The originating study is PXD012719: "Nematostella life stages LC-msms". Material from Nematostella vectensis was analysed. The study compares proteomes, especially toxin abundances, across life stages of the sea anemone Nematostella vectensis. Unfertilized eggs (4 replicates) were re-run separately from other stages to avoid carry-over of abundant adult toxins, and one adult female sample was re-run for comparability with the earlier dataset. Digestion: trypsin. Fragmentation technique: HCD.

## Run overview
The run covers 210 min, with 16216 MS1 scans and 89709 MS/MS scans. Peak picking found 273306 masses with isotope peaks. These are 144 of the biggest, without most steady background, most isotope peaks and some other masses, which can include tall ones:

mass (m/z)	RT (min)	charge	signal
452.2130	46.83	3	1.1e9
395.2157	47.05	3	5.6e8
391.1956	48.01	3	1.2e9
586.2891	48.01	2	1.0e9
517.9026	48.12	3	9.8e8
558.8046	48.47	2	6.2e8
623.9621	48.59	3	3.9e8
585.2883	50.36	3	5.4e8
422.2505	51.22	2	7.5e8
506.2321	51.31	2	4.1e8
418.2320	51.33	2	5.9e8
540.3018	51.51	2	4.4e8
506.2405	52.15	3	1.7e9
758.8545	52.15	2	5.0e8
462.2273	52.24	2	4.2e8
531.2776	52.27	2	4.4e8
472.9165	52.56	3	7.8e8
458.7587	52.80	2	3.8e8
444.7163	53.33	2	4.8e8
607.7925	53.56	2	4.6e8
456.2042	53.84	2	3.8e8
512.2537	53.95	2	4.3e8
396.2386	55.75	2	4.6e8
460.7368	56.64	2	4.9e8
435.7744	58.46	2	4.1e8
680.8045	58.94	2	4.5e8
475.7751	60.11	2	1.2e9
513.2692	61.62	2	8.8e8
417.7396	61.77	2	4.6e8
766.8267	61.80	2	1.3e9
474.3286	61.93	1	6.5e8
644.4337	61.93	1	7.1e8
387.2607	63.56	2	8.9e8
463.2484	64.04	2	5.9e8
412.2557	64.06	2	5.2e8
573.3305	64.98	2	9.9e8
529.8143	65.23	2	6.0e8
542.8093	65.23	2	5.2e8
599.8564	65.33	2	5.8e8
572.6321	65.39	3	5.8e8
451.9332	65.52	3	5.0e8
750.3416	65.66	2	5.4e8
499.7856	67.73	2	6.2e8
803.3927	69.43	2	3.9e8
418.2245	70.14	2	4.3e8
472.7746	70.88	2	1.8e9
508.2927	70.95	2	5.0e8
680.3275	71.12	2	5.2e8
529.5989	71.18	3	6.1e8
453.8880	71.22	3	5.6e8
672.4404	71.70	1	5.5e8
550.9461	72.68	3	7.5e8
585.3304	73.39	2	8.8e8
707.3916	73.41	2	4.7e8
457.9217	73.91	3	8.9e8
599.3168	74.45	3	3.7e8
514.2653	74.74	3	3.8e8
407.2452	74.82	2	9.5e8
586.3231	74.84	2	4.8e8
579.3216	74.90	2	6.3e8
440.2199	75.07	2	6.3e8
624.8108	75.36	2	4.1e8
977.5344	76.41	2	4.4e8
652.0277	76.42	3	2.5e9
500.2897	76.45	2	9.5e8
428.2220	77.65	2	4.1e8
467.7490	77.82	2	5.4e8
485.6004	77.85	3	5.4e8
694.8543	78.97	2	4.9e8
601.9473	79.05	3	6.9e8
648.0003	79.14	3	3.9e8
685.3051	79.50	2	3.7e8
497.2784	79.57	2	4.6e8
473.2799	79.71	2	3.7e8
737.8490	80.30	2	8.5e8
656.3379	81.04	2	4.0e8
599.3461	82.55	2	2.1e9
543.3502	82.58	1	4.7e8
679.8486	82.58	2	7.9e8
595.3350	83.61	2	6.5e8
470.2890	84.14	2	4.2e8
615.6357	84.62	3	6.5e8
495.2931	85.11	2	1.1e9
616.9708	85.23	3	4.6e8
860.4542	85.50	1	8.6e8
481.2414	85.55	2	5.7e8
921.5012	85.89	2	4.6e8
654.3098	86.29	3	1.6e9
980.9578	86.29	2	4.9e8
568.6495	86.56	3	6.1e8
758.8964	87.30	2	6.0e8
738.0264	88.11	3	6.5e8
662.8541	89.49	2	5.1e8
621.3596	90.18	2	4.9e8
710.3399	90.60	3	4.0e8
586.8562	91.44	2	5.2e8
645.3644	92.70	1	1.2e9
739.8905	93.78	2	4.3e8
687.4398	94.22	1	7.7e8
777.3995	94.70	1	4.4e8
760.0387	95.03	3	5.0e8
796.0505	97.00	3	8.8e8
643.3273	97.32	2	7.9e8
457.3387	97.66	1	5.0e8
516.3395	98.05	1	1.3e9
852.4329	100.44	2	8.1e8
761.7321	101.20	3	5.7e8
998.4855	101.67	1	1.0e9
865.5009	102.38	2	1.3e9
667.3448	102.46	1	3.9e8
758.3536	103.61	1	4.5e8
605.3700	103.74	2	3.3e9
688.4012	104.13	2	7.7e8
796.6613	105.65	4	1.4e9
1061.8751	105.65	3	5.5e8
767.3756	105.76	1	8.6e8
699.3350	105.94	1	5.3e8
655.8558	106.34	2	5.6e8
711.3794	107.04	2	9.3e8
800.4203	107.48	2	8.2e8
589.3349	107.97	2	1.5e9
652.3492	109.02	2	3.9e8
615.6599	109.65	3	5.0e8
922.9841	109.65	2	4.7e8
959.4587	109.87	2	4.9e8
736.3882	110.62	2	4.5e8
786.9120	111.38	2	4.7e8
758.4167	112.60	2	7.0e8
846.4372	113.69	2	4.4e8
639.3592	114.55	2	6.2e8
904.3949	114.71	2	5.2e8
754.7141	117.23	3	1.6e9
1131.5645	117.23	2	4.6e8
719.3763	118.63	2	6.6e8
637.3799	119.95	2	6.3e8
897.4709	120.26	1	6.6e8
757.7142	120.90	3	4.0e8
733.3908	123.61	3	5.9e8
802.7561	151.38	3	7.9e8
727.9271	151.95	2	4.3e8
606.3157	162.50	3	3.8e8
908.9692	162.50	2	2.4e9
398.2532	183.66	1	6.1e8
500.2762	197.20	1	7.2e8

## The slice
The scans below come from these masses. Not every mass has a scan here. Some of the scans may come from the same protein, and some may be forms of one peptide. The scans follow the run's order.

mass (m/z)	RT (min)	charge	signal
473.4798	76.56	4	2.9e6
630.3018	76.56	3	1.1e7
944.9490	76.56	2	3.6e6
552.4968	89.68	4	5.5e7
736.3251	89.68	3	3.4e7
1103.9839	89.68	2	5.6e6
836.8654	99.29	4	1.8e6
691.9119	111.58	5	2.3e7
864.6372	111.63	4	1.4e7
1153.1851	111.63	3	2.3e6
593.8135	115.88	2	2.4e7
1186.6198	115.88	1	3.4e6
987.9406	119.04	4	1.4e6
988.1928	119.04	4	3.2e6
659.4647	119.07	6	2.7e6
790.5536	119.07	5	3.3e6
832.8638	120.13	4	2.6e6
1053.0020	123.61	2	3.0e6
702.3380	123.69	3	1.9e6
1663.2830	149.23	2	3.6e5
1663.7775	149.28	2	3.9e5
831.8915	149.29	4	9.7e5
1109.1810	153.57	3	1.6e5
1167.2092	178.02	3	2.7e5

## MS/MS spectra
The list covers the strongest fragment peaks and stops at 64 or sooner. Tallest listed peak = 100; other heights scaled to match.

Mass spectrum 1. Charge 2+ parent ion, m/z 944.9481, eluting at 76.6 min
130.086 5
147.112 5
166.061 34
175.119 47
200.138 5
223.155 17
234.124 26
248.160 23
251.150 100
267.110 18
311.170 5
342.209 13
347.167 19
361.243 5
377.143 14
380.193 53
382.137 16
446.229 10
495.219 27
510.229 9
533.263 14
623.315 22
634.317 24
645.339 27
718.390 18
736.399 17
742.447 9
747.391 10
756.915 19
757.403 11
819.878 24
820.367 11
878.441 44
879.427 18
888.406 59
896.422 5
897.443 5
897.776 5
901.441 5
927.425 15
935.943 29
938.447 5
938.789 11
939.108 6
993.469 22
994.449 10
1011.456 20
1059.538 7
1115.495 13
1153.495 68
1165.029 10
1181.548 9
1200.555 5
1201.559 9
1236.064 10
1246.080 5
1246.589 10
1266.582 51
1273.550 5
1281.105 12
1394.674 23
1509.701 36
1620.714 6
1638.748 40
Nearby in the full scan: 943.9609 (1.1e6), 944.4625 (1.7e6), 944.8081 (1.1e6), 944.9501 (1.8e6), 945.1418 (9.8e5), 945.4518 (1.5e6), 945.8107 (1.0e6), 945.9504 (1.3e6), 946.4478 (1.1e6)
Identified fragments:
- y1+ +R, 175.119
- y3+ +GD, 347.167
- y5+ +SV, 533.263
- y6+ +T, 634.317
- y8+ +ML, 878.441
- y9+ +D, 993.469
- y10+ +C[+57.0215], 1153.495
- y11+ +L, 1266.582
- y12+ +K, 1394.674
- y13+ +D, 1509.701
- y14+ +E, 1638.748
- y14++, 819.878
- y15++ +H, 888.406
- b2+ +IH, 251.150
- b3+ +E, 380.193
- b4+ +D, 495.219
- b5+ +K, 623.315
- b6+ +L, 736.399
- b7+ +C[+57.0215], 896.422
- b8+ +D, 1011.456
- b6-H2O+, 718.390
- a2+, 223.155
- p-H2O++, 935.943
- internal HE, 267.110
- internal HED, 382.137
- internal HEDK, 510.229
Proposed sequence: IHEDKLC[+57.0215]DMLTSVGDR
Chance of being right: 99%
Source protein: EF-hand domain-containing protein (NEMVEDRAFT_v1g163008, A7RUX1)

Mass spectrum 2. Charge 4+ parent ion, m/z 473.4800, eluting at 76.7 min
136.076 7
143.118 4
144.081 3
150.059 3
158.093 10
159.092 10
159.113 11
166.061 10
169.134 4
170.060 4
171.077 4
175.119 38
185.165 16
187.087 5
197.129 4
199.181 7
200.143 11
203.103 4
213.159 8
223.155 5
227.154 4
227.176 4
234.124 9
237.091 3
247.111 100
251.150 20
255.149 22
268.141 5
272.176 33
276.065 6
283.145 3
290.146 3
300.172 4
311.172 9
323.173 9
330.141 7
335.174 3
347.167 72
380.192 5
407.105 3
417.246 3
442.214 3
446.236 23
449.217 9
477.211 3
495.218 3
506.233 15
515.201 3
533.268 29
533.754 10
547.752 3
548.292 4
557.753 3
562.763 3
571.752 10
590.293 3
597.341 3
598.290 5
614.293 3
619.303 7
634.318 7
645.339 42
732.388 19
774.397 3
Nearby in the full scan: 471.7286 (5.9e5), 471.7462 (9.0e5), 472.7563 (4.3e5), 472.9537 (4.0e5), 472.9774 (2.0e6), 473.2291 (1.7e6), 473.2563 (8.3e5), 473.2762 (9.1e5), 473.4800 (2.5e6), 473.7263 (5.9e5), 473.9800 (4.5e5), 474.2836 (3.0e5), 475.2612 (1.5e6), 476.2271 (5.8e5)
Identified fragments:
- y1+ +R, 175.119
- y2+ +D, 290.146
- y3+ +G, 347.167
- y4+ +V, 446.236
- y5+ +S, 533.268
- y6+ +T, 634.318
- b2+ +IH, 251.150
- b3+ +E, 380.192
- b4+ +D, 495.218
- b8++, 506.233
- b9++ +M, 571.752
- y1-NH3+, 158.093
- y3-NH3+, 330.141
- b4-H2O+, 477.211
- a2+, 223.155
- internal C[+57.0215]DM, 407.105
Proposed sequence: IHEDKLC[+57.0215]DMLTSVGDR with an M+2 precursor
Chance of being right: 99%
Source protein: EF-hand domain-containing protein (NEMVEDRAFT_v1g163008, A7RUX1)

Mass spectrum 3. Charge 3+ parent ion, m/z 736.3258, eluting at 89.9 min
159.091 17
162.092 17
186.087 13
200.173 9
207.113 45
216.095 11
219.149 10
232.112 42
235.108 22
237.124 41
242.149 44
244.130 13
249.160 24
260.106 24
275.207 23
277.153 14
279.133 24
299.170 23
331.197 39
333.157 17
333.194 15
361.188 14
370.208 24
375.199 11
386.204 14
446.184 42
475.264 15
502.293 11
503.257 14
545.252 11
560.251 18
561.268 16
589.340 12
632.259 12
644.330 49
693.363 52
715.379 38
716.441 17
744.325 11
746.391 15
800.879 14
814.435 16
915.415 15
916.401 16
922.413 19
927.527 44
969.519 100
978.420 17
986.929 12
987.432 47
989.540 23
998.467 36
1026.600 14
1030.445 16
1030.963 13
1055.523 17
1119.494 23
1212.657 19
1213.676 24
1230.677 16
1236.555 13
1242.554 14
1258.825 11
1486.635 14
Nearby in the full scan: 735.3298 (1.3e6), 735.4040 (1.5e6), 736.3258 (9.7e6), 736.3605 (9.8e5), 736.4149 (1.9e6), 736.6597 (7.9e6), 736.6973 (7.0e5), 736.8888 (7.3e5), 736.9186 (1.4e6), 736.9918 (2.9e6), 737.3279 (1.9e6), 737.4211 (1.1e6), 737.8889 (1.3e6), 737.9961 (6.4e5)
Identified fragments:
- y2+ +KK, 275.207
- y6+, 746.391
- y8+ +HD, 998.467
- y15++, 922.413
- y16++ +E, 986.929
- y17++ +S, 1030.445
- b2+ +FS, 235.108
- y16-NH3++, 978.420
- a2+, 207.113
Proposed sequence: FSEDEIDEMLHDC[+57.0215]PVDKK
Chance of being right: 90%
Source protein: EF-hand domain-containing protein (NEMVEDRAFT_v1g163008, A7RUX1)

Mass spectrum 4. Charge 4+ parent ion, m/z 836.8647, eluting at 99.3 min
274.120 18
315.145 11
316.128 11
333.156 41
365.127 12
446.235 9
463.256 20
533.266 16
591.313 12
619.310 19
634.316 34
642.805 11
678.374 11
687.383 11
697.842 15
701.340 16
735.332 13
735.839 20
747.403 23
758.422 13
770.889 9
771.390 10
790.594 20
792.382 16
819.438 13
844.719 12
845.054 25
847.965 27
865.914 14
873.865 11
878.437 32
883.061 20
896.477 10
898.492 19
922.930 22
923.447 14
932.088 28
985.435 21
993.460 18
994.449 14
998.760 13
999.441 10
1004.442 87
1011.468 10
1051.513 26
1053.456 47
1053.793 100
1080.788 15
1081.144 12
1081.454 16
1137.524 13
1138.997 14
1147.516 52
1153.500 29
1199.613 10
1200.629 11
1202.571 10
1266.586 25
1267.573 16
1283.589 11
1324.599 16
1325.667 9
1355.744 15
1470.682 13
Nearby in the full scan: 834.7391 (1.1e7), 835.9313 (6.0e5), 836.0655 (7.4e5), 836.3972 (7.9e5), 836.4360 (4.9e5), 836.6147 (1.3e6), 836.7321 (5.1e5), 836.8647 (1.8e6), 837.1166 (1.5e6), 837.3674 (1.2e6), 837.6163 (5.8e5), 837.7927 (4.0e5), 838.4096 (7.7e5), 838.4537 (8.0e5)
Identified fragments:
- y4+, 446.235
- y5+ +S, 533.266
- y6+ +T, 634.316
- y7+ +L, 747.403
- y8+ +M, 878.437
- y9+ +D, 993.460
- y10+ +C[+57.0215], 1153.500
- y11+ +L, 1266.586
- y12++ +K, 697.842
- y18++, 1051.513
- y18+++, 701.340
- y20++ +GD, 1137.524
- y22+++ +EE, 844.719
- y23+++ +D, 883.061
- y24+++ +F, 932.088
- y25+++ +C[+57.0215], 985.435
- y26+++ +G, 1004.442
- y27+++ +F, 1053.456
- b3+ +NAF, 333.156
- b3-H2O+, 315.145
- b3-NH3+, 316.128
- internal LC[+57.0215], 274.120
- internal FGC[+57.0215], 365.127
- y22+++ M+1, 845.054
- y27+++ M+1, 1053.793
Proposed sequence: NAFGC[+57.0215]FDEEGDGRIHEDKLC[+57.0215]DMLTSVGDR with an M+1 precursor
Chance of being right: 98%
Source protein: EF-hand domain-containing protein (NEMVEDRAFT_v1g163008, A7RUX1)

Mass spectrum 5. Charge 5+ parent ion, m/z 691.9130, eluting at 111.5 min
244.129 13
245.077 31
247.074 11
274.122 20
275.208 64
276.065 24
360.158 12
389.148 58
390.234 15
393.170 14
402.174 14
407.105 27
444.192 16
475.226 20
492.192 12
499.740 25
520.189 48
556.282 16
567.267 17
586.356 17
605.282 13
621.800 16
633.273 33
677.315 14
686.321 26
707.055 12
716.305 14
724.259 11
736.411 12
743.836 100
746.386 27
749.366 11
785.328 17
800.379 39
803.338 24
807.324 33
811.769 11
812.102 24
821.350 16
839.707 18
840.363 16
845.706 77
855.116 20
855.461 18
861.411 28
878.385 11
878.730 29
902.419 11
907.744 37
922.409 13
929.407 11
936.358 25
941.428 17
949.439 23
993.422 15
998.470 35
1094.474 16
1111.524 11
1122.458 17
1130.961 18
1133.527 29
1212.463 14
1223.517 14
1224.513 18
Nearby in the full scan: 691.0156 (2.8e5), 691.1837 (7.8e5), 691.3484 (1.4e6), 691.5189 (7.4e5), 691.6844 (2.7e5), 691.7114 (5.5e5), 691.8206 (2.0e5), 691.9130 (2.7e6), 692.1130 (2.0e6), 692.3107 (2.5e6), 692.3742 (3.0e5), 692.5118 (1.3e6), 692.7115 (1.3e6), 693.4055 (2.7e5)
Identified fragments:
- y2+ +KK, 275.208
- y3+ +D, 390.234
- y5+ +PV, 586.356
- y6+ +C[+57.0215], 746.386
- y7+ +D, 861.411
- y8+ +H, 998.470
- y8++, 499.740
- y9++ +L, 556.282
- y10++ +M, 621.800
- y11++ +E, 686.321
- y12++ +D, 743.836
- y13++ +I, 800.379
- y15++ +DE, 922.409
- y21+++, 845.706
- y22+++ +V, 878.730
- y23+++ +S, 907.744
- y24+++ +T, 941.428
- b2+ +LC[+57.0215], 274.122
- b3+ +D, 389.148
- b4+ +M, 520.189
- b5+ +L, 633.273
- b7+ +TS, 821.350
- y11-H2O++, 677.315
- b6-H2O+, 716.305
- b7-H2O+, 803.338
- a4+, 492.192
- a5+, 605.282
- internal DK, 244.129
- internal ED, 245.077
- internal DM, 247.074
- internal C[+57.0215]D, 276.065
- internal DML, 360.158
- internal C[+57.0215]DM, 407.105
Proposed sequence: LC[+57.0215]DMLTSVGDRFSEDEIDEMLHDC[+57.0215]PVDKK with an M+1 precursor
Chance of being right: 99%
Source protein: EF-hand domain-containing protein (NEMVEDRAFT_v1g163008, A7RUX1)

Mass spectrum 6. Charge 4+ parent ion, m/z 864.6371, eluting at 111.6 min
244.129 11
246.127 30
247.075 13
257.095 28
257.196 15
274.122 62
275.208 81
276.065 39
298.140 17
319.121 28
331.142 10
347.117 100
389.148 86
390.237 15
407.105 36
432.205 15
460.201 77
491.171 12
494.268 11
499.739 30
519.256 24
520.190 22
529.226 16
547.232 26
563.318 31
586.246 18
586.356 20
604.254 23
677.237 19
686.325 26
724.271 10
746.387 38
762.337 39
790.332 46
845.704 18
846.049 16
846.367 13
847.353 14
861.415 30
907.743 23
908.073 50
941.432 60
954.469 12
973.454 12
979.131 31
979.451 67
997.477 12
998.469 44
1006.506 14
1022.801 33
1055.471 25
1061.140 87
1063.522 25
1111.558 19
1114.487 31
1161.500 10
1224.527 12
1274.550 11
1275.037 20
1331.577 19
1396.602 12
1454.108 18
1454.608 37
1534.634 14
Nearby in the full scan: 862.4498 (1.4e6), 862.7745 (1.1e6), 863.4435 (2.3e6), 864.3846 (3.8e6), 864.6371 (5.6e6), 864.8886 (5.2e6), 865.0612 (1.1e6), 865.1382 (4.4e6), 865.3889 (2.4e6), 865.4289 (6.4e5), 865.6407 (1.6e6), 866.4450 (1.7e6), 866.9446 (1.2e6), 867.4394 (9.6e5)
Identified fragments:
- y2+ +KK, 275.208
- y3+ +D, 390.237
- y5+ +PV, 586.356
- y6+ +C[+57.0215], 746.387
- y7+ +D, 861.415
- y8+ +H, 998.469
- y8++, 499.739
- y9+ +L, 1111.558
- y11++ +EM, 686.325
- y21+++, 845.704
- y23+++ +SV, 907.743
- y24+++ +T, 941.432
- y26+++ +ML, 1022.801
- y27+++ +D, 1061.140
- y28+++ +C[+57.0215], 1114.487
- b2+ +LC[+57.0215], 274.122
- b3+ +D, 389.148
- b4+ +M, 520.190
- y2-H2O+, 257.196
- a2+, 246.127
- internal DK, 244.129
- internal DM, 247.075
- internal C[+57.0215]D, 276.065
- internal C[+57.0215]DM, 407.105
- y23+++ M+1, 908.073
Proposed sequence: LC[+57.0215]DMLTSVGDRFSEDEIDEMLHDC[+57.0215]PVDKK with an M+1 precursor
Chance of being right: 99%
Source protein: EF-hand domain-containing protein (NEMVEDRAFT_v1g163008, A7RUX1)

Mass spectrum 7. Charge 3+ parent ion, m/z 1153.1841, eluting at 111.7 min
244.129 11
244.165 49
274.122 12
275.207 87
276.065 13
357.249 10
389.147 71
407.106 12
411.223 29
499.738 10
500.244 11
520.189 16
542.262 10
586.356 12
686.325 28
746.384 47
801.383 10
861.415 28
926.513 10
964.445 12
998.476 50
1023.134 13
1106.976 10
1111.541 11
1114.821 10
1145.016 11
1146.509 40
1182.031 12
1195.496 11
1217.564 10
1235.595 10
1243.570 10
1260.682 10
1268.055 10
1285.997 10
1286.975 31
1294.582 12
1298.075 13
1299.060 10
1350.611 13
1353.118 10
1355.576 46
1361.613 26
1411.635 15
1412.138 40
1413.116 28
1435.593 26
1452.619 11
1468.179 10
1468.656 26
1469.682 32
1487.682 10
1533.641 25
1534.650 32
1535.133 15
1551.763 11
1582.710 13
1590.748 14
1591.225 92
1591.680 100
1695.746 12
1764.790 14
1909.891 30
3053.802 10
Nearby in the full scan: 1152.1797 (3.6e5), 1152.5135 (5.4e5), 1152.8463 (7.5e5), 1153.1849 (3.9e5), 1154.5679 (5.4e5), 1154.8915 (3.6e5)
Identified fragments:
- y2+ +KK, 275.207
- y5+ +PVD, 586.356
- y6+ +C[+57.0215], 746.384
- y7+ +D, 861.415
- y8+ +H, 998.476
- y8++, 499.738
- y9+ +L, 1111.541
- y11++ +EM, 686.325
- y19++, 1182.031
- y21++ +GD, 1268.055
- y24++ +TSV, 1411.635
- y25++ +L, 1468.179
- y27++ +DM, 1591.225
- b2+ +LC[+57.0215], 274.122
- b3+ +D, 389.147
- b4+ +M, 520.189
- b19++, 1106.976
- y12-H2O+, 1468.656
- y13-NH3+, 1582.710
- p-NH3+++, 1146.509
- internal DK, 244.129
- internal C[+57.0215]D, 276.065
- internal C[+57.0215]DM, 407.106
- y8++ M+1, 500.244
- y24++ M+1, 1412.138
Proposed sequence: LC[+57.0215]DMLTSVGDRFSEDEIDEMLHDC[+57.0215]PVDKK with an M+3 precursor
Chance of being right: 99%
Source protein: EF-hand domain-containing protein (NEMVEDRAFT_v1g163008, A7RUX1)

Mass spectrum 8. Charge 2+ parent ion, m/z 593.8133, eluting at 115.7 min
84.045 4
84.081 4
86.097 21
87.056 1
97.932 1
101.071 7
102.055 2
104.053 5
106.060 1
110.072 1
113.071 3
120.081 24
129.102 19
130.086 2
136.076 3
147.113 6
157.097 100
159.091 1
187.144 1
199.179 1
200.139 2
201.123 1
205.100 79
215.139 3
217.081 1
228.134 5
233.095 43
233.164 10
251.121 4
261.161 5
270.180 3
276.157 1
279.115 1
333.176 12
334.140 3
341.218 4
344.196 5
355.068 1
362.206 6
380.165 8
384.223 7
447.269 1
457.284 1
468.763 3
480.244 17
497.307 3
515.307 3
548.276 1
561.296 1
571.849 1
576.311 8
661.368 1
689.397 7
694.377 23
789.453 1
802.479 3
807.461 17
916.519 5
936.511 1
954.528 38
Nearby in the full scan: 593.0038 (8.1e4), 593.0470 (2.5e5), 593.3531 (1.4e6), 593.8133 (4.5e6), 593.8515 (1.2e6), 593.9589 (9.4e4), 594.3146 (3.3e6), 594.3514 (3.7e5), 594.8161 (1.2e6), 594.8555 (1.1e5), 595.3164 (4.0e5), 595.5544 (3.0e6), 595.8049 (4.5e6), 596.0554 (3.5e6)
Identified fragments:
- y1+ +K, 147.113
- y2+ +E, 276.157
- y3+ +G, 333.176
- y4+ +F, 480.244
- y6+ +TL, 694.377
- y7+ +L, 807.461
- y8+ +F, 954.528
- b2+ +TM, 233.095
- b3+ +F, 380.165
- y1-H2O+, 129.102
- y1-NH3+, 130.086
- y7-H2O+, 789.453
- y8-H2O+, 936.511
- y8-H2O++, 468.763
- a2+, 205.100
- internal LT-CO, 187.144
- internal LT, 215.139
- internal FL-CO, 233.164
- internal MF-CO, 251.121
- internal FL, 261.161
- internal MF, 279.115
- internal FGE, 334.140
- internal FLT-H2O, 344.196
- internal FLT, 362.206
- immonium E-H2O, 84.045
- immonium K-NH3, 84.081
- immonium L/I, 86.097
- immonium E, 102.055
- immonium M, 104.053
- immonium F, 120.081
Proposed sequence: TMFLTLFGEK
Chance of being right: 99%
Source protein: EF-hand domain-containing protein (NEMVEDRAFT_v1g163008, A7RUX1)

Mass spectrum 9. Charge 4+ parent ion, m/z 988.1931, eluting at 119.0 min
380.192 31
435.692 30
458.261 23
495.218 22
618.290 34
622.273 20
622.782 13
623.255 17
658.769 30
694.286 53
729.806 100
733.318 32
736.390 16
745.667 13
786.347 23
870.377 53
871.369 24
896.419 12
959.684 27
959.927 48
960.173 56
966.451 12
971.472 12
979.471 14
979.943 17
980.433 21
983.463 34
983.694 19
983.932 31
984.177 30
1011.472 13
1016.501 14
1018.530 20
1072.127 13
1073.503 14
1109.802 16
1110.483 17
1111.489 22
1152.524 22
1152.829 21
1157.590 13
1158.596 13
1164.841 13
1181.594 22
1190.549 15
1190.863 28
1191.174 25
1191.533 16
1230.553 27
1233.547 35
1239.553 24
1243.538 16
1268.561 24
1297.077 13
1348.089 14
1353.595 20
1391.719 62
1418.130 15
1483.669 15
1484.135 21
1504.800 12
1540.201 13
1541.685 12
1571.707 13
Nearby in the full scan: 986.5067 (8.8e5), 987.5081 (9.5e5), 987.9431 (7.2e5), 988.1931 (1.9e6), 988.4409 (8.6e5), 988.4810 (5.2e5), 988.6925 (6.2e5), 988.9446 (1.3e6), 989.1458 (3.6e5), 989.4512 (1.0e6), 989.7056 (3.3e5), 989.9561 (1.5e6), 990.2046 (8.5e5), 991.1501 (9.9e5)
Identified fragments:
- y4+, 458.261
- y5+ +C[+57.0215], 618.290
- y6+ +D, 733.318
- y7+ +H, 870.377
- y7++, 435.692
- y8+ +L, 983.463
- y10+ +EM, 1243.538
- y10++, 622.273
- y18+++, 745.667
- y22++, 1297.077
- y31+++, 1233.547
- b3+ +IHE, 380.192
- b4+ +D, 495.218
- b6+ +KL, 736.390
- b7+ +C[+57.0215], 896.419
- b8+ +D, 1011.472
- b21++, 1239.553
- b23++ +ID, 1353.595
- b24++ +E, 1418.130
- b25++ +M, 1483.669
- b26++ +L, 1540.201
- y8-NH3+, 966.451
- b21-H2O++, 1230.553
- p-NH3++++, 983.694
Proposed sequence: IHEDKLC[+57.0215]DMLTSVGDRFSEDEIDEMLHDC[+57.0215]PVDK with an M+1 precursor
Chance of being right: 99%
Source protein: EF-hand domain-containing protein (NEMVEDRAFT_v1g163008, A7RUX1)

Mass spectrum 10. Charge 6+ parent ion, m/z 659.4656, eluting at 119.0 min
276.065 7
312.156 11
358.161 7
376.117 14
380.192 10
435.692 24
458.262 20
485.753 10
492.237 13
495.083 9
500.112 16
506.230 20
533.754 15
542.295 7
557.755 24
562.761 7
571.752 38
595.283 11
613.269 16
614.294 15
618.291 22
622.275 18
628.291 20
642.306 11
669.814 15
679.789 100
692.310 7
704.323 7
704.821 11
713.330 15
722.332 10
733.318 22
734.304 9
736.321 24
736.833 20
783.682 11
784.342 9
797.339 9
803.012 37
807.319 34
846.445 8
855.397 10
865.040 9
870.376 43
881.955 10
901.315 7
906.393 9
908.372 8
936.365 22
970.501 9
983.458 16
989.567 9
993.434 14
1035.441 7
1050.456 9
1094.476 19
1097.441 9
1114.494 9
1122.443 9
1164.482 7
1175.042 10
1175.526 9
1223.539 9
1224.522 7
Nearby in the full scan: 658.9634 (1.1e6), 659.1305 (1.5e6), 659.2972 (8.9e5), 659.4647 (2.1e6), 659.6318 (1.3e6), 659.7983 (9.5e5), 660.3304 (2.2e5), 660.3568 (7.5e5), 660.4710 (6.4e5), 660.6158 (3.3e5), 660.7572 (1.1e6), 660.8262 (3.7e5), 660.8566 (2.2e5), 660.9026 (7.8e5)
Identified fragments:
- y4+, 458.262
- y5+ +C[+57.0215], 618.291
- y6+ +D, 733.318
- y7+ +H, 870.376
- y7++, 435.692
- y8+ +L, 983.458
- y8++, 492.237
- y9+ +M, 1114.494
- y9++, 557.755
- y10++ +E, 622.275
- y11++ +D, 679.789
- y12++ +I, 736.321
- y20+++, 803.012
- y22+++ +SV, 865.040
- b3+ +IHE, 380.192
- b5++ +DK, 312.156
- b8++ +LC[+57.0215]D, 506.230
- b9++ +M, 571.752
- b10++ +L, 628.291
- b12++ +TS, 722.332
- b20++, 1175.042
- b20+++, 783.682
- b29+++, 1164.482
- y6-H2O++, 358.161
- y10-H2O++, 613.269
- b8-H2O+, 993.434
- b11-H2O++, 669.814
- b12-H2O++, 713.330
- internal C[+57.0215]D, 276.065
- internal DEM, 376.117
Proposed sequence: IHEDKLC[+57.0215]DMLTSVGDRFSEDEIDEMLHDC[+57.0215]PVDK with an M+3 precursor
Chance of being right: 99%
Source protein: EF-hand domain-containing protein (NEMVEDRAFT_v1g163008, A7RUX1)

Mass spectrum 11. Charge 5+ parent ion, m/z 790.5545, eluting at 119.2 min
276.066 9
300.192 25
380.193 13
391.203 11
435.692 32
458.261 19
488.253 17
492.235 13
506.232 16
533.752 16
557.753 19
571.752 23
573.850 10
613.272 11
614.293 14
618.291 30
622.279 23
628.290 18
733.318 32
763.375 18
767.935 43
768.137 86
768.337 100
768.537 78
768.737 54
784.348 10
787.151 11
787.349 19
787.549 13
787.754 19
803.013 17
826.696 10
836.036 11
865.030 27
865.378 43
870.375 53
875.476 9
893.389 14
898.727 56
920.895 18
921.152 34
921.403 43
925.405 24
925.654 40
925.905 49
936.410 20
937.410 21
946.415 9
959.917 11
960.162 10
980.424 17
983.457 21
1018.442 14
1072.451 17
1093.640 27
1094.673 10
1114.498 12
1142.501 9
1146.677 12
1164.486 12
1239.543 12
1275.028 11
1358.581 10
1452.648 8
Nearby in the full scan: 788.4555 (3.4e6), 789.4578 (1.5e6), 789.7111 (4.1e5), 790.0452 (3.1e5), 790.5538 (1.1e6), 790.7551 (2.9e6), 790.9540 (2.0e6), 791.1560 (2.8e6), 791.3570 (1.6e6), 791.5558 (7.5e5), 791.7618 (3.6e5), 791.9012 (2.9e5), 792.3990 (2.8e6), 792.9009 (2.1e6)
Identified fragments:
- y4+, 458.261
- y5+ +C[+57.0215], 618.291
- y6+ +D, 733.318
- y7+ +H, 870.375
- y7++, 435.692
- y8+ +L, 983.457
- y8++, 492.235
- y9+ +M, 1114.498
- y9++, 557.753
- y10++ +E, 622.279
- y11+ +D, 1358.581
- y20+++, 803.013
- y21+++ +V, 836.036
- y22+++ +S, 865.030
- y23+++ +T, 898.727
- y24+++ +L, 936.410
- y26+++ +DM, 1018.442
- y32^5, 767.935
- b3+ +IHE, 380.193
- b8++, 506.232
- b9+ +M, 1142.501
- b9++, 571.752
- b10++ +L, 628.290
- b21++, 1239.543
- b21+++, 826.696
- b29+++, 1164.486
- y10-H2O++, 613.272
- p-NH3^5, 787.151
- y32^5 M+1, 768.137
- y32^5 M+2, 768.337
- y32^5 M+3, 768.537
- p-NH3^5 M+1, 787.349
- p-NH3^5 M+2, 787.549
- p-NH3^5 M+3, 787.754
Proposed sequence: IHEDKLC[+57.0215]DMLTSVGDRFSEDEIDEMLHDC[+57.0215]PVDK
Chance of being right: 99%
Source protein: EF-hand domain-containing protein (NEMVEDRAFT_v1g163008, A7RUX1)

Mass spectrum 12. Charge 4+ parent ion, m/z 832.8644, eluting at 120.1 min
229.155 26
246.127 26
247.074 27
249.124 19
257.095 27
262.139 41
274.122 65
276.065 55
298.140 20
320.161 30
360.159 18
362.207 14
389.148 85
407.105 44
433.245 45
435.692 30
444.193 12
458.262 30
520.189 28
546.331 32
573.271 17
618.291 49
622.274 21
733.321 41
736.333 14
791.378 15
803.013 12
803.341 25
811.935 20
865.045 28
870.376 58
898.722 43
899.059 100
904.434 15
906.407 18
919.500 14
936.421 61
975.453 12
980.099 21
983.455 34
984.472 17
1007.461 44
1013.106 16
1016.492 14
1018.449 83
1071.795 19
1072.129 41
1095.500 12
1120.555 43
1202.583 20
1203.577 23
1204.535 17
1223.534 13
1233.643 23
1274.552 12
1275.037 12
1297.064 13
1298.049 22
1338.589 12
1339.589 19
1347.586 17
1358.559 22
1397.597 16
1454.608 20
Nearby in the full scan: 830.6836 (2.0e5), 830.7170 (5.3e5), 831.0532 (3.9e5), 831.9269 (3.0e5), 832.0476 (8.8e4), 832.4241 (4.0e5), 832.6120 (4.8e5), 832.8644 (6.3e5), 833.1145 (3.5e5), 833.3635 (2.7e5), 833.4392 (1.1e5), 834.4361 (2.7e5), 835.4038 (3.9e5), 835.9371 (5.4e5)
Identified fragments:
- y2+ +DK, 262.139
- y4+ +PV, 458.262
- y5+ +C[+57.0215], 618.291
- y6+ +D, 733.321
- y7+ +H, 870.376
- y7++, 435.692
- y8+ +L, 983.455
- y10++ +EM, 622.274
- y11+ +D, 1358.559
- y12++ +I, 736.333
- y20+++, 803.013
- y22++ +SV, 1297.064
- y22+++, 865.045
- y23++ +T, 1347.586
- y23+++, 898.722
- y24+++ +L, 936.421
- y25+++ +M, 980.099
- y26+++ +D, 1018.449
- y27+++ +C[+57.0215], 1071.795
- b2+ +LC[+57.0215], 274.122
- b3+ +D, 389.148
- b4+ +M, 520.189
- y23-H2O++, 1338.589
- b7-H2O+, 803.341
- a2+, 246.127
- internal DM, 247.074
- internal C[+57.0215]D, 276.065
- internal DML, 360.159
- internal C[+57.0215]DM, 407.105
- y23+++ M+1, 899.059
- y27+++ M+1, 1072.129
Proposed sequence: LC[+57.0215]DMLTSVGDRFSEDEIDEMLHDC[+57.0215]PVDK with an M+2 precursor
Chance of being right: 99%
Source protein: EF-hand domain-containing protein (NEMVEDRAFT_v1g163008, A7RUX1)

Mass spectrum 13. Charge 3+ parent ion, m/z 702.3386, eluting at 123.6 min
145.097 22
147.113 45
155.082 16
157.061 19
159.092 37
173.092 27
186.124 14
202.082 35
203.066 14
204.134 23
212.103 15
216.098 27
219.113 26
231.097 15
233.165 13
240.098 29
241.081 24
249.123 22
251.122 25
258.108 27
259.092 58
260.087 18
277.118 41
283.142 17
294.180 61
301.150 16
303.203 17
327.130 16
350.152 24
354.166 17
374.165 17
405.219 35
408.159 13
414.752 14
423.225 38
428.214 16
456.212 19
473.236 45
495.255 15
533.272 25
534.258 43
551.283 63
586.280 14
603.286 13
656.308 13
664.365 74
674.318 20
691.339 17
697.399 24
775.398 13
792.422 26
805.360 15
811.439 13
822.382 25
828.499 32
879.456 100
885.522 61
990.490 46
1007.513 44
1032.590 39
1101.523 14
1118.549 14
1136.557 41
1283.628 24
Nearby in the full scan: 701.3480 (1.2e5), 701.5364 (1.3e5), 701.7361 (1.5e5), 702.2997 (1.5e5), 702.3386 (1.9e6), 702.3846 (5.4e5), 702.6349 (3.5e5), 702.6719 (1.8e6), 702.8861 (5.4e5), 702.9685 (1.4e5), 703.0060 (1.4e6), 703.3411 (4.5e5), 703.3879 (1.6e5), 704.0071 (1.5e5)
Identified fragments:
- y1+ +K, 147.113
- y2+ +F, 294.180
- y3+ +E, 423.225
- y4+ +Q, 551.283
- y5+ +I, 664.365
- y6+ +Q, 792.422
- y9+ +DQT, 1136.557
- y10+ +F, 1283.628
- b2+ +AT, 173.092
- b4+ +SN, 374.165
- b5+ +V, 473.236
- b7+ +FA, 691.339
- b8+ +M, 822.382
- y3-H2O+, 405.219
- y4-H2O+, 533.272
- y4-NH3+, 534.258
- y6-NH3+, 775.398
- y9-H2O+, 1118.549
- b2-H2O+, 155.082
- b5-NH3+, 456.212
- b7-NH3+, 674.318
- b8-NH3+, 805.360
- a2+, 145.097
- internal SN, 202.082
- internal FA, 219.113
- internal QE-H2O, 240.098
- internal EF-CO, 249.123
- internal QE, 258.108
- internal EF, 277.118
- internal SNV-H2O, 283.142
- internal SNV, 301.150
- internal FAM, 350.152
Proposed sequence: ATSNVFAMFDQTQIQEFK
Chance of being right: 99%
Source protein: EF-hand domain-containing protein (NEMVEDRAFT_v1g163008, A7RUX1)

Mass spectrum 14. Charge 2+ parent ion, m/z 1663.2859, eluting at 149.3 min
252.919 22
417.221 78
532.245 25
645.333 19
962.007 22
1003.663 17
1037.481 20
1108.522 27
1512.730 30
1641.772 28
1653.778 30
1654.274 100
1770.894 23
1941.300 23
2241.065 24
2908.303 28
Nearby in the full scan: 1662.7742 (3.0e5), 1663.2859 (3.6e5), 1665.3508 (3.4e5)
Identified fragments:
- y3+ +QNR, 417.221
- y4+ +D, 532.245
- y5+ +I, 645.333
- y8+ +FNM, 1037.481
- y9+ +A, 1108.522
- y12+ +FKE, 1512.730
- y13+ +E, 1641.772
- p-NH3++, 1653.778
- p-NH3++ M+1, 1654.274
Proposed sequence: ATSNVFAMFDQTQIQEFKEAFNMIDQNR with an M+2 precursor
Chance of being right: 75%
Could also be: ATSNVFAMFDQ[+0.9840]TQIQEFKEAFNMIDQNR with an M+1 precursor, 5%
Deamidation and a 13C precursor both add about 1 Da.
Source protein: EF-hand domain-containing protein (NEMVEDRAFT_v1g163008, A7RUX1), if the peptide is right

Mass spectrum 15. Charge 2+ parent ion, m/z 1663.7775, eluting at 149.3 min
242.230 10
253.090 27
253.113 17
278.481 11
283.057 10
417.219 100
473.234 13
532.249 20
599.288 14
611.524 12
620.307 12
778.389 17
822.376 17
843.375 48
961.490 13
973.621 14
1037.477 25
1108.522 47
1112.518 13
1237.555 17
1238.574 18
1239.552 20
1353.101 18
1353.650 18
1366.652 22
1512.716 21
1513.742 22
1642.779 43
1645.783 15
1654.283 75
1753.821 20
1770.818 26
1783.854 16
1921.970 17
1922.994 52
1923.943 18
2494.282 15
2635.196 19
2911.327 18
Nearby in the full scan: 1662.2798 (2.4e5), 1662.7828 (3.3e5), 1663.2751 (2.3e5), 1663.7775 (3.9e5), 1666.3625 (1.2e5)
Identified fragments:
- y3+ +QNR, 417.219
- y4+ +D, 532.249
- y8+, 1037.477
- y9+ +A, 1108.522
- y10+ +E, 1237.555
- y12+ +FK, 1512.716
- y14+ +Q[+0.9840]E, 1770.818
- y22++, 1353.101
- b5+, 473.234
- b6+ +F, 620.307
- b8+ +AM, 822.376
- y18-NH3++, 1112.518
- p-NH3++, 1654.283
Proposed sequence: ATSNVFAMFDQTQIQ[+0.9840]EFKEAFNMIDQNR with an M+2 precursor
Chance of being right: 45%
Could also be: ATSNVFAMFDQTQIQEFKEAFNMIDQNR with an M+3 precursor, 30%; ATSNVFAMFDQ[+0.9840]TQIQEFKEAFNMIDQNR with an M+2 precursor, 5%; ATSNVFAMFDQTQ[+0.9840]IQEFKEAFNMIDQNR with an M+2 precursor, 5%
Deamidation and a 13C precursor both add about 1 Da.
Source protein: EF-hand domain-containing protein (NEMVEDRAFT_v1g163008, A7RUX1)

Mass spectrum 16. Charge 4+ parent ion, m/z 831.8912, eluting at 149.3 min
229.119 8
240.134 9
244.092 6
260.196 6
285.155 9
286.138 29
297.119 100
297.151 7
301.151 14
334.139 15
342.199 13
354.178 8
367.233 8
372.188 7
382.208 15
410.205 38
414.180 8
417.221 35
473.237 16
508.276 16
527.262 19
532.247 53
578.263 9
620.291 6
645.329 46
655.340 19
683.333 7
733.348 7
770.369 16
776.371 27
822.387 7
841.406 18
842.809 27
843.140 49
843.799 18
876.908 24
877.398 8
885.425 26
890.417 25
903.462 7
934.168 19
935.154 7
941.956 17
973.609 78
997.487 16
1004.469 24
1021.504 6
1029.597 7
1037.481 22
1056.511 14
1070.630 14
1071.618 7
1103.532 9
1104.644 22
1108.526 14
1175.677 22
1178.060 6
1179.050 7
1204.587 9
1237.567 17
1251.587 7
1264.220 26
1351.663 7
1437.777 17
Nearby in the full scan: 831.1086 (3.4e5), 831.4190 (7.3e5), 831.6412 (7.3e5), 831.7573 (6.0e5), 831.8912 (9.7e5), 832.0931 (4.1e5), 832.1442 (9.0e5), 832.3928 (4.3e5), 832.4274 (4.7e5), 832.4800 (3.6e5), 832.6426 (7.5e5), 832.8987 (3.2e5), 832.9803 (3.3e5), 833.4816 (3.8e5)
Identified fragments:
- y3+ +QNR, 417.221
- y4+ +D, 532.247
- y5+ +I, 645.329
- y6+ +M, 776.371
- y7+ +N, 890.417
- y8+ +F, 1037.481
- y9+ +A, 1108.526
- y10+ +E, 1237.567
- y11++ +K, 683.333
- y14++ +QEF, 885.425
- y15++ +I, 941.956
- y17++ +TQ, 1056.511
- y19++ +DQ, 1178.060
- y20++ +F, 1251.587
- b5+, 473.237
- b8+ +FAM, 822.387
- y14-NH3++, 876.908
- y16-NH3++, 997.487
- internal SNV, 301.151
Proposed sequence: ATSNVFAMFDQTQIQEFKEAFNMIDQNR with an M+1 precursor
Chance of being right: 99%
Source protein: EF-hand domain-containing protein (NEMVEDRAFT_v1g163008, A7RUX1)

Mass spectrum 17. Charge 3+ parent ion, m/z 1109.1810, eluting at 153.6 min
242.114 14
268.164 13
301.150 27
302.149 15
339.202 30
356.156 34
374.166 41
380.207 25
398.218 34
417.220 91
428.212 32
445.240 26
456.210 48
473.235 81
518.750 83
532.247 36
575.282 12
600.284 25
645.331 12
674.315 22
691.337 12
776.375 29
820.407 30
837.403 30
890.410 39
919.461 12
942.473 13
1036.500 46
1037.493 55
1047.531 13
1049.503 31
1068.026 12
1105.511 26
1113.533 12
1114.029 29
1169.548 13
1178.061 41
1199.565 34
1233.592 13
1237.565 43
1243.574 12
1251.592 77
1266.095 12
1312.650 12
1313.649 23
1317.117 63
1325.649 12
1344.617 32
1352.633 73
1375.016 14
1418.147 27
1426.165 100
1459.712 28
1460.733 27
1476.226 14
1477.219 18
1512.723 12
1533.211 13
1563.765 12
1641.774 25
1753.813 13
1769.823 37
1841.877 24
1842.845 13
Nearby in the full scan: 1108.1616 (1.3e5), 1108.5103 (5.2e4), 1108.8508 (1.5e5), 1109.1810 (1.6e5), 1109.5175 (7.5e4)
Identified fragments:
- y3+ +QNR, 417.220
- y4+ +D, 532.247
- y5+ +I, 645.331
- y6+ +M, 776.375
- y7+ +N, 890.410
- y8+ +F, 1037.493
- y10+ +EA, 1237.565
- y12+ +FK, 1512.723
- y13+ +E, 1641.774
- y14+ +Q, 1769.823
- y19++, 1178.061
- y20++ +F, 1251.592
- y21++ +M, 1317.117
- y22++ +A, 1352.633
- y23++ +F, 1426.165
- b4+, 374.166
- b5+ +V, 473.235
- b7+ +FA, 691.337
- y19-NH3++, 1169.548
- b3-H2O+, 242.114
- b4-H2O+, 356.156
- b5-NH3+, 456.210
- b7-NH3+, 674.315
- b22-NH3++, 1266.095
- a5+, 445.240
- internal SNV, 301.150
Proposed sequence: ATSNVFAMFDQTQIQEFKEAFNMIDQNR with an M+2 precursor
Chance of being right: 90%
Source protein: EF-hand domain-containing protein (NEMVEDRAFT_v1g163008, A7RUX1)

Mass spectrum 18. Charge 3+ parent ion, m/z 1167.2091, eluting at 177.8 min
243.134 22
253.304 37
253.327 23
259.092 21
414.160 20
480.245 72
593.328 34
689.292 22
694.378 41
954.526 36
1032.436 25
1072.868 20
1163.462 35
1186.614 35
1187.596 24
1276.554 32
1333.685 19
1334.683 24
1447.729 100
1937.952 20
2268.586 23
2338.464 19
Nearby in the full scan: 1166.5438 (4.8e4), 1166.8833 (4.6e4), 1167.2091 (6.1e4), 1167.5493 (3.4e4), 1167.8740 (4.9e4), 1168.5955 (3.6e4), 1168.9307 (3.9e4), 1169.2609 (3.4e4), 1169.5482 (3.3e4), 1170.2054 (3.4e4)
Identified fragments:
- y4+, 480.245
- y5+ +L, 593.328
- y6+ +T, 694.378
- y8+ +FL, 954.526
- y10+ +TM, 1186.614
- y11+ +F, 1333.685
- y12+ +N, 1447.729
- b4+, 414.160
- b6+ +QF, 689.292
- b9+ +LDD, 1032.436
- b10+ +M, 1163.462
- b11+ +I, 1276.554
- internal IE, 243.134
- internal EE, 259.092
- y11+ M+1, 1334.683
Proposed sequence: SPNDQFLDDMIEEASGSTINFTMFLTLFGEK with an M+2 precursor
Chance of being right: 90%
Source protein: EF-hand domain-containing protein (NEMVEDRAFT_v1g163008, A7RUX1)

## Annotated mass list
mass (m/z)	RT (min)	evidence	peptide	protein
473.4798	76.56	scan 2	IHEDKLC[+57.0215]DMLTSVGDR with an M+2 precursor	EF-hand domain-containing protein (A7RUX1)
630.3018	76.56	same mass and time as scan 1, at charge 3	IHEDKLC[+57.0215]DMLTSVGDR	EF-hand domain-containing protein (A7RUX1)
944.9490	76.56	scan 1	IHEDKLC[+57.0215]DMLTSVGDR	EF-hand domain-containing protein (A7RUX1)
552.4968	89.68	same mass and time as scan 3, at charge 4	FSEDEIDEMLHDC[+57.0215]PVDKK	EF-hand domain-containing protein (A7RUX1)
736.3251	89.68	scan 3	FSEDEIDEMLHDC[+57.0215]PVDKK	EF-hand domain-containing protein (A7RUX1)
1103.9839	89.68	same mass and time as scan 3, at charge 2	FSEDEIDEMLHDC[+57.0215]PVDKK	EF-hand domain-containing protein (A7RUX1)
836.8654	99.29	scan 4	NAFGC[+57.0215]FDEEGDGRIHEDKLC[+57.0215]DMLTSVGDR with an M+1 precursor	EF-hand domain-containing protein (A7RUX1)
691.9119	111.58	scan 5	LC[+57.0215]DMLTSVGDRFSEDEIDEMLHDC[+57.0215]PVDKK with an M+1 precursor	EF-hand domain-containing protein (A7RUX1)
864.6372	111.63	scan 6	LC[+57.0215]DMLTSVGDRFSEDEIDEMLHDC[+57.0215]PVDKK with an M+1 precursor	EF-hand domain-containing protein (A7RUX1)
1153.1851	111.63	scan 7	LC[+57.0215]DMLTSVGDRFSEDEIDEMLHDC[+57.0215]PVDKK with an M+3 precursor	EF-hand domain-containing protein (A7RUX1)
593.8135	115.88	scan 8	TMFLTLFGEK	EF-hand domain-containing protein (A7RUX1)
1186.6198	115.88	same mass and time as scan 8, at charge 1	TMFLTLFGEK	EF-hand domain-containing protein (A7RUX1)
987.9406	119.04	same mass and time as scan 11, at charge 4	IHEDKLC[+57.0215]DMLTSVGDRFSEDEIDEMLHDC[+57.0215]PVDK	EF-hand domain-containing protein (A7RUX1)
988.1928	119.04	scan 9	IHEDKLC[+57.0215]DMLTSVGDRFSEDEIDEMLHDC[+57.0215]PVDK with an M+1 precursor	EF-hand domain-containing protein (A7RUX1)
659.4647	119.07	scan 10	IHEDKLC[+57.0215]DMLTSVGDRFSEDEIDEMLHDC[+57.0215]PVDK with an M+3 precursor	EF-hand domain-containing protein (A7RUX1)
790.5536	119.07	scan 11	IHEDKLC[+57.0215]DMLTSVGDRFSEDEIDEMLHDC[+57.0215]PVDK	EF-hand domain-containing protein (A7RUX1)
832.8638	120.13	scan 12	LC[+57.0215]DMLTSVGDRFSEDEIDEMLHDC[+57.0215]PVDK with an M+2 precursor	EF-hand domain-containing protein (A7RUX1)
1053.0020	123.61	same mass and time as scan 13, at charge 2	ATSNVFAMFDQTQIQEFK	EF-hand domain-containing protein (A7RUX1)
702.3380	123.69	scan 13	ATSNVFAMFDQTQIQEFK	EF-hand domain-containing protein (A7RUX1)
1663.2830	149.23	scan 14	ATSNVFAMFDQTQIQEFKEAFNMIDQNR with an M+2 precursor (uncertain)	EF-hand domain-containing protein (A7RUX1), if the peptide is right
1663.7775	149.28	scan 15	ATSNVFAMFDQTQIQ[+0.9840]EFKEAFNMIDQNR with an M+2 precursor (uncertain)	EF-hand domain-containing protein (A7RUX1)
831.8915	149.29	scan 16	ATSNVFAMFDQTQIQEFKEAFNMIDQNR with an M+1 precursor	EF-hand domain-containing protein (A7RUX1)
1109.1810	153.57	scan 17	ATSNVFAMFDQTQIQEFKEAFNMIDQNR with an M+2 precursor	EF-hand domain-containing protein (A7RUX1)
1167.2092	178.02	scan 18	SPNDQFLDDMIEEASGSTINFTMFLTLFGEK with an M+2 precursor	EF-hand domain-containing protein (A7RUX1)

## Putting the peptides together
- Scans 1, 2, 3, 4, 5, 6, 7, 8, 9, 10, 11, 12, 13, 15, 16, 17 and 18: 10 peptides of EF-hand domain-containing protein (NEMVEDRAFT_v1g163008, A7RUX1). These scans cover residues 17-44, 63-93 and 105-151 of its 172 residues. Scan 14 may belong here too.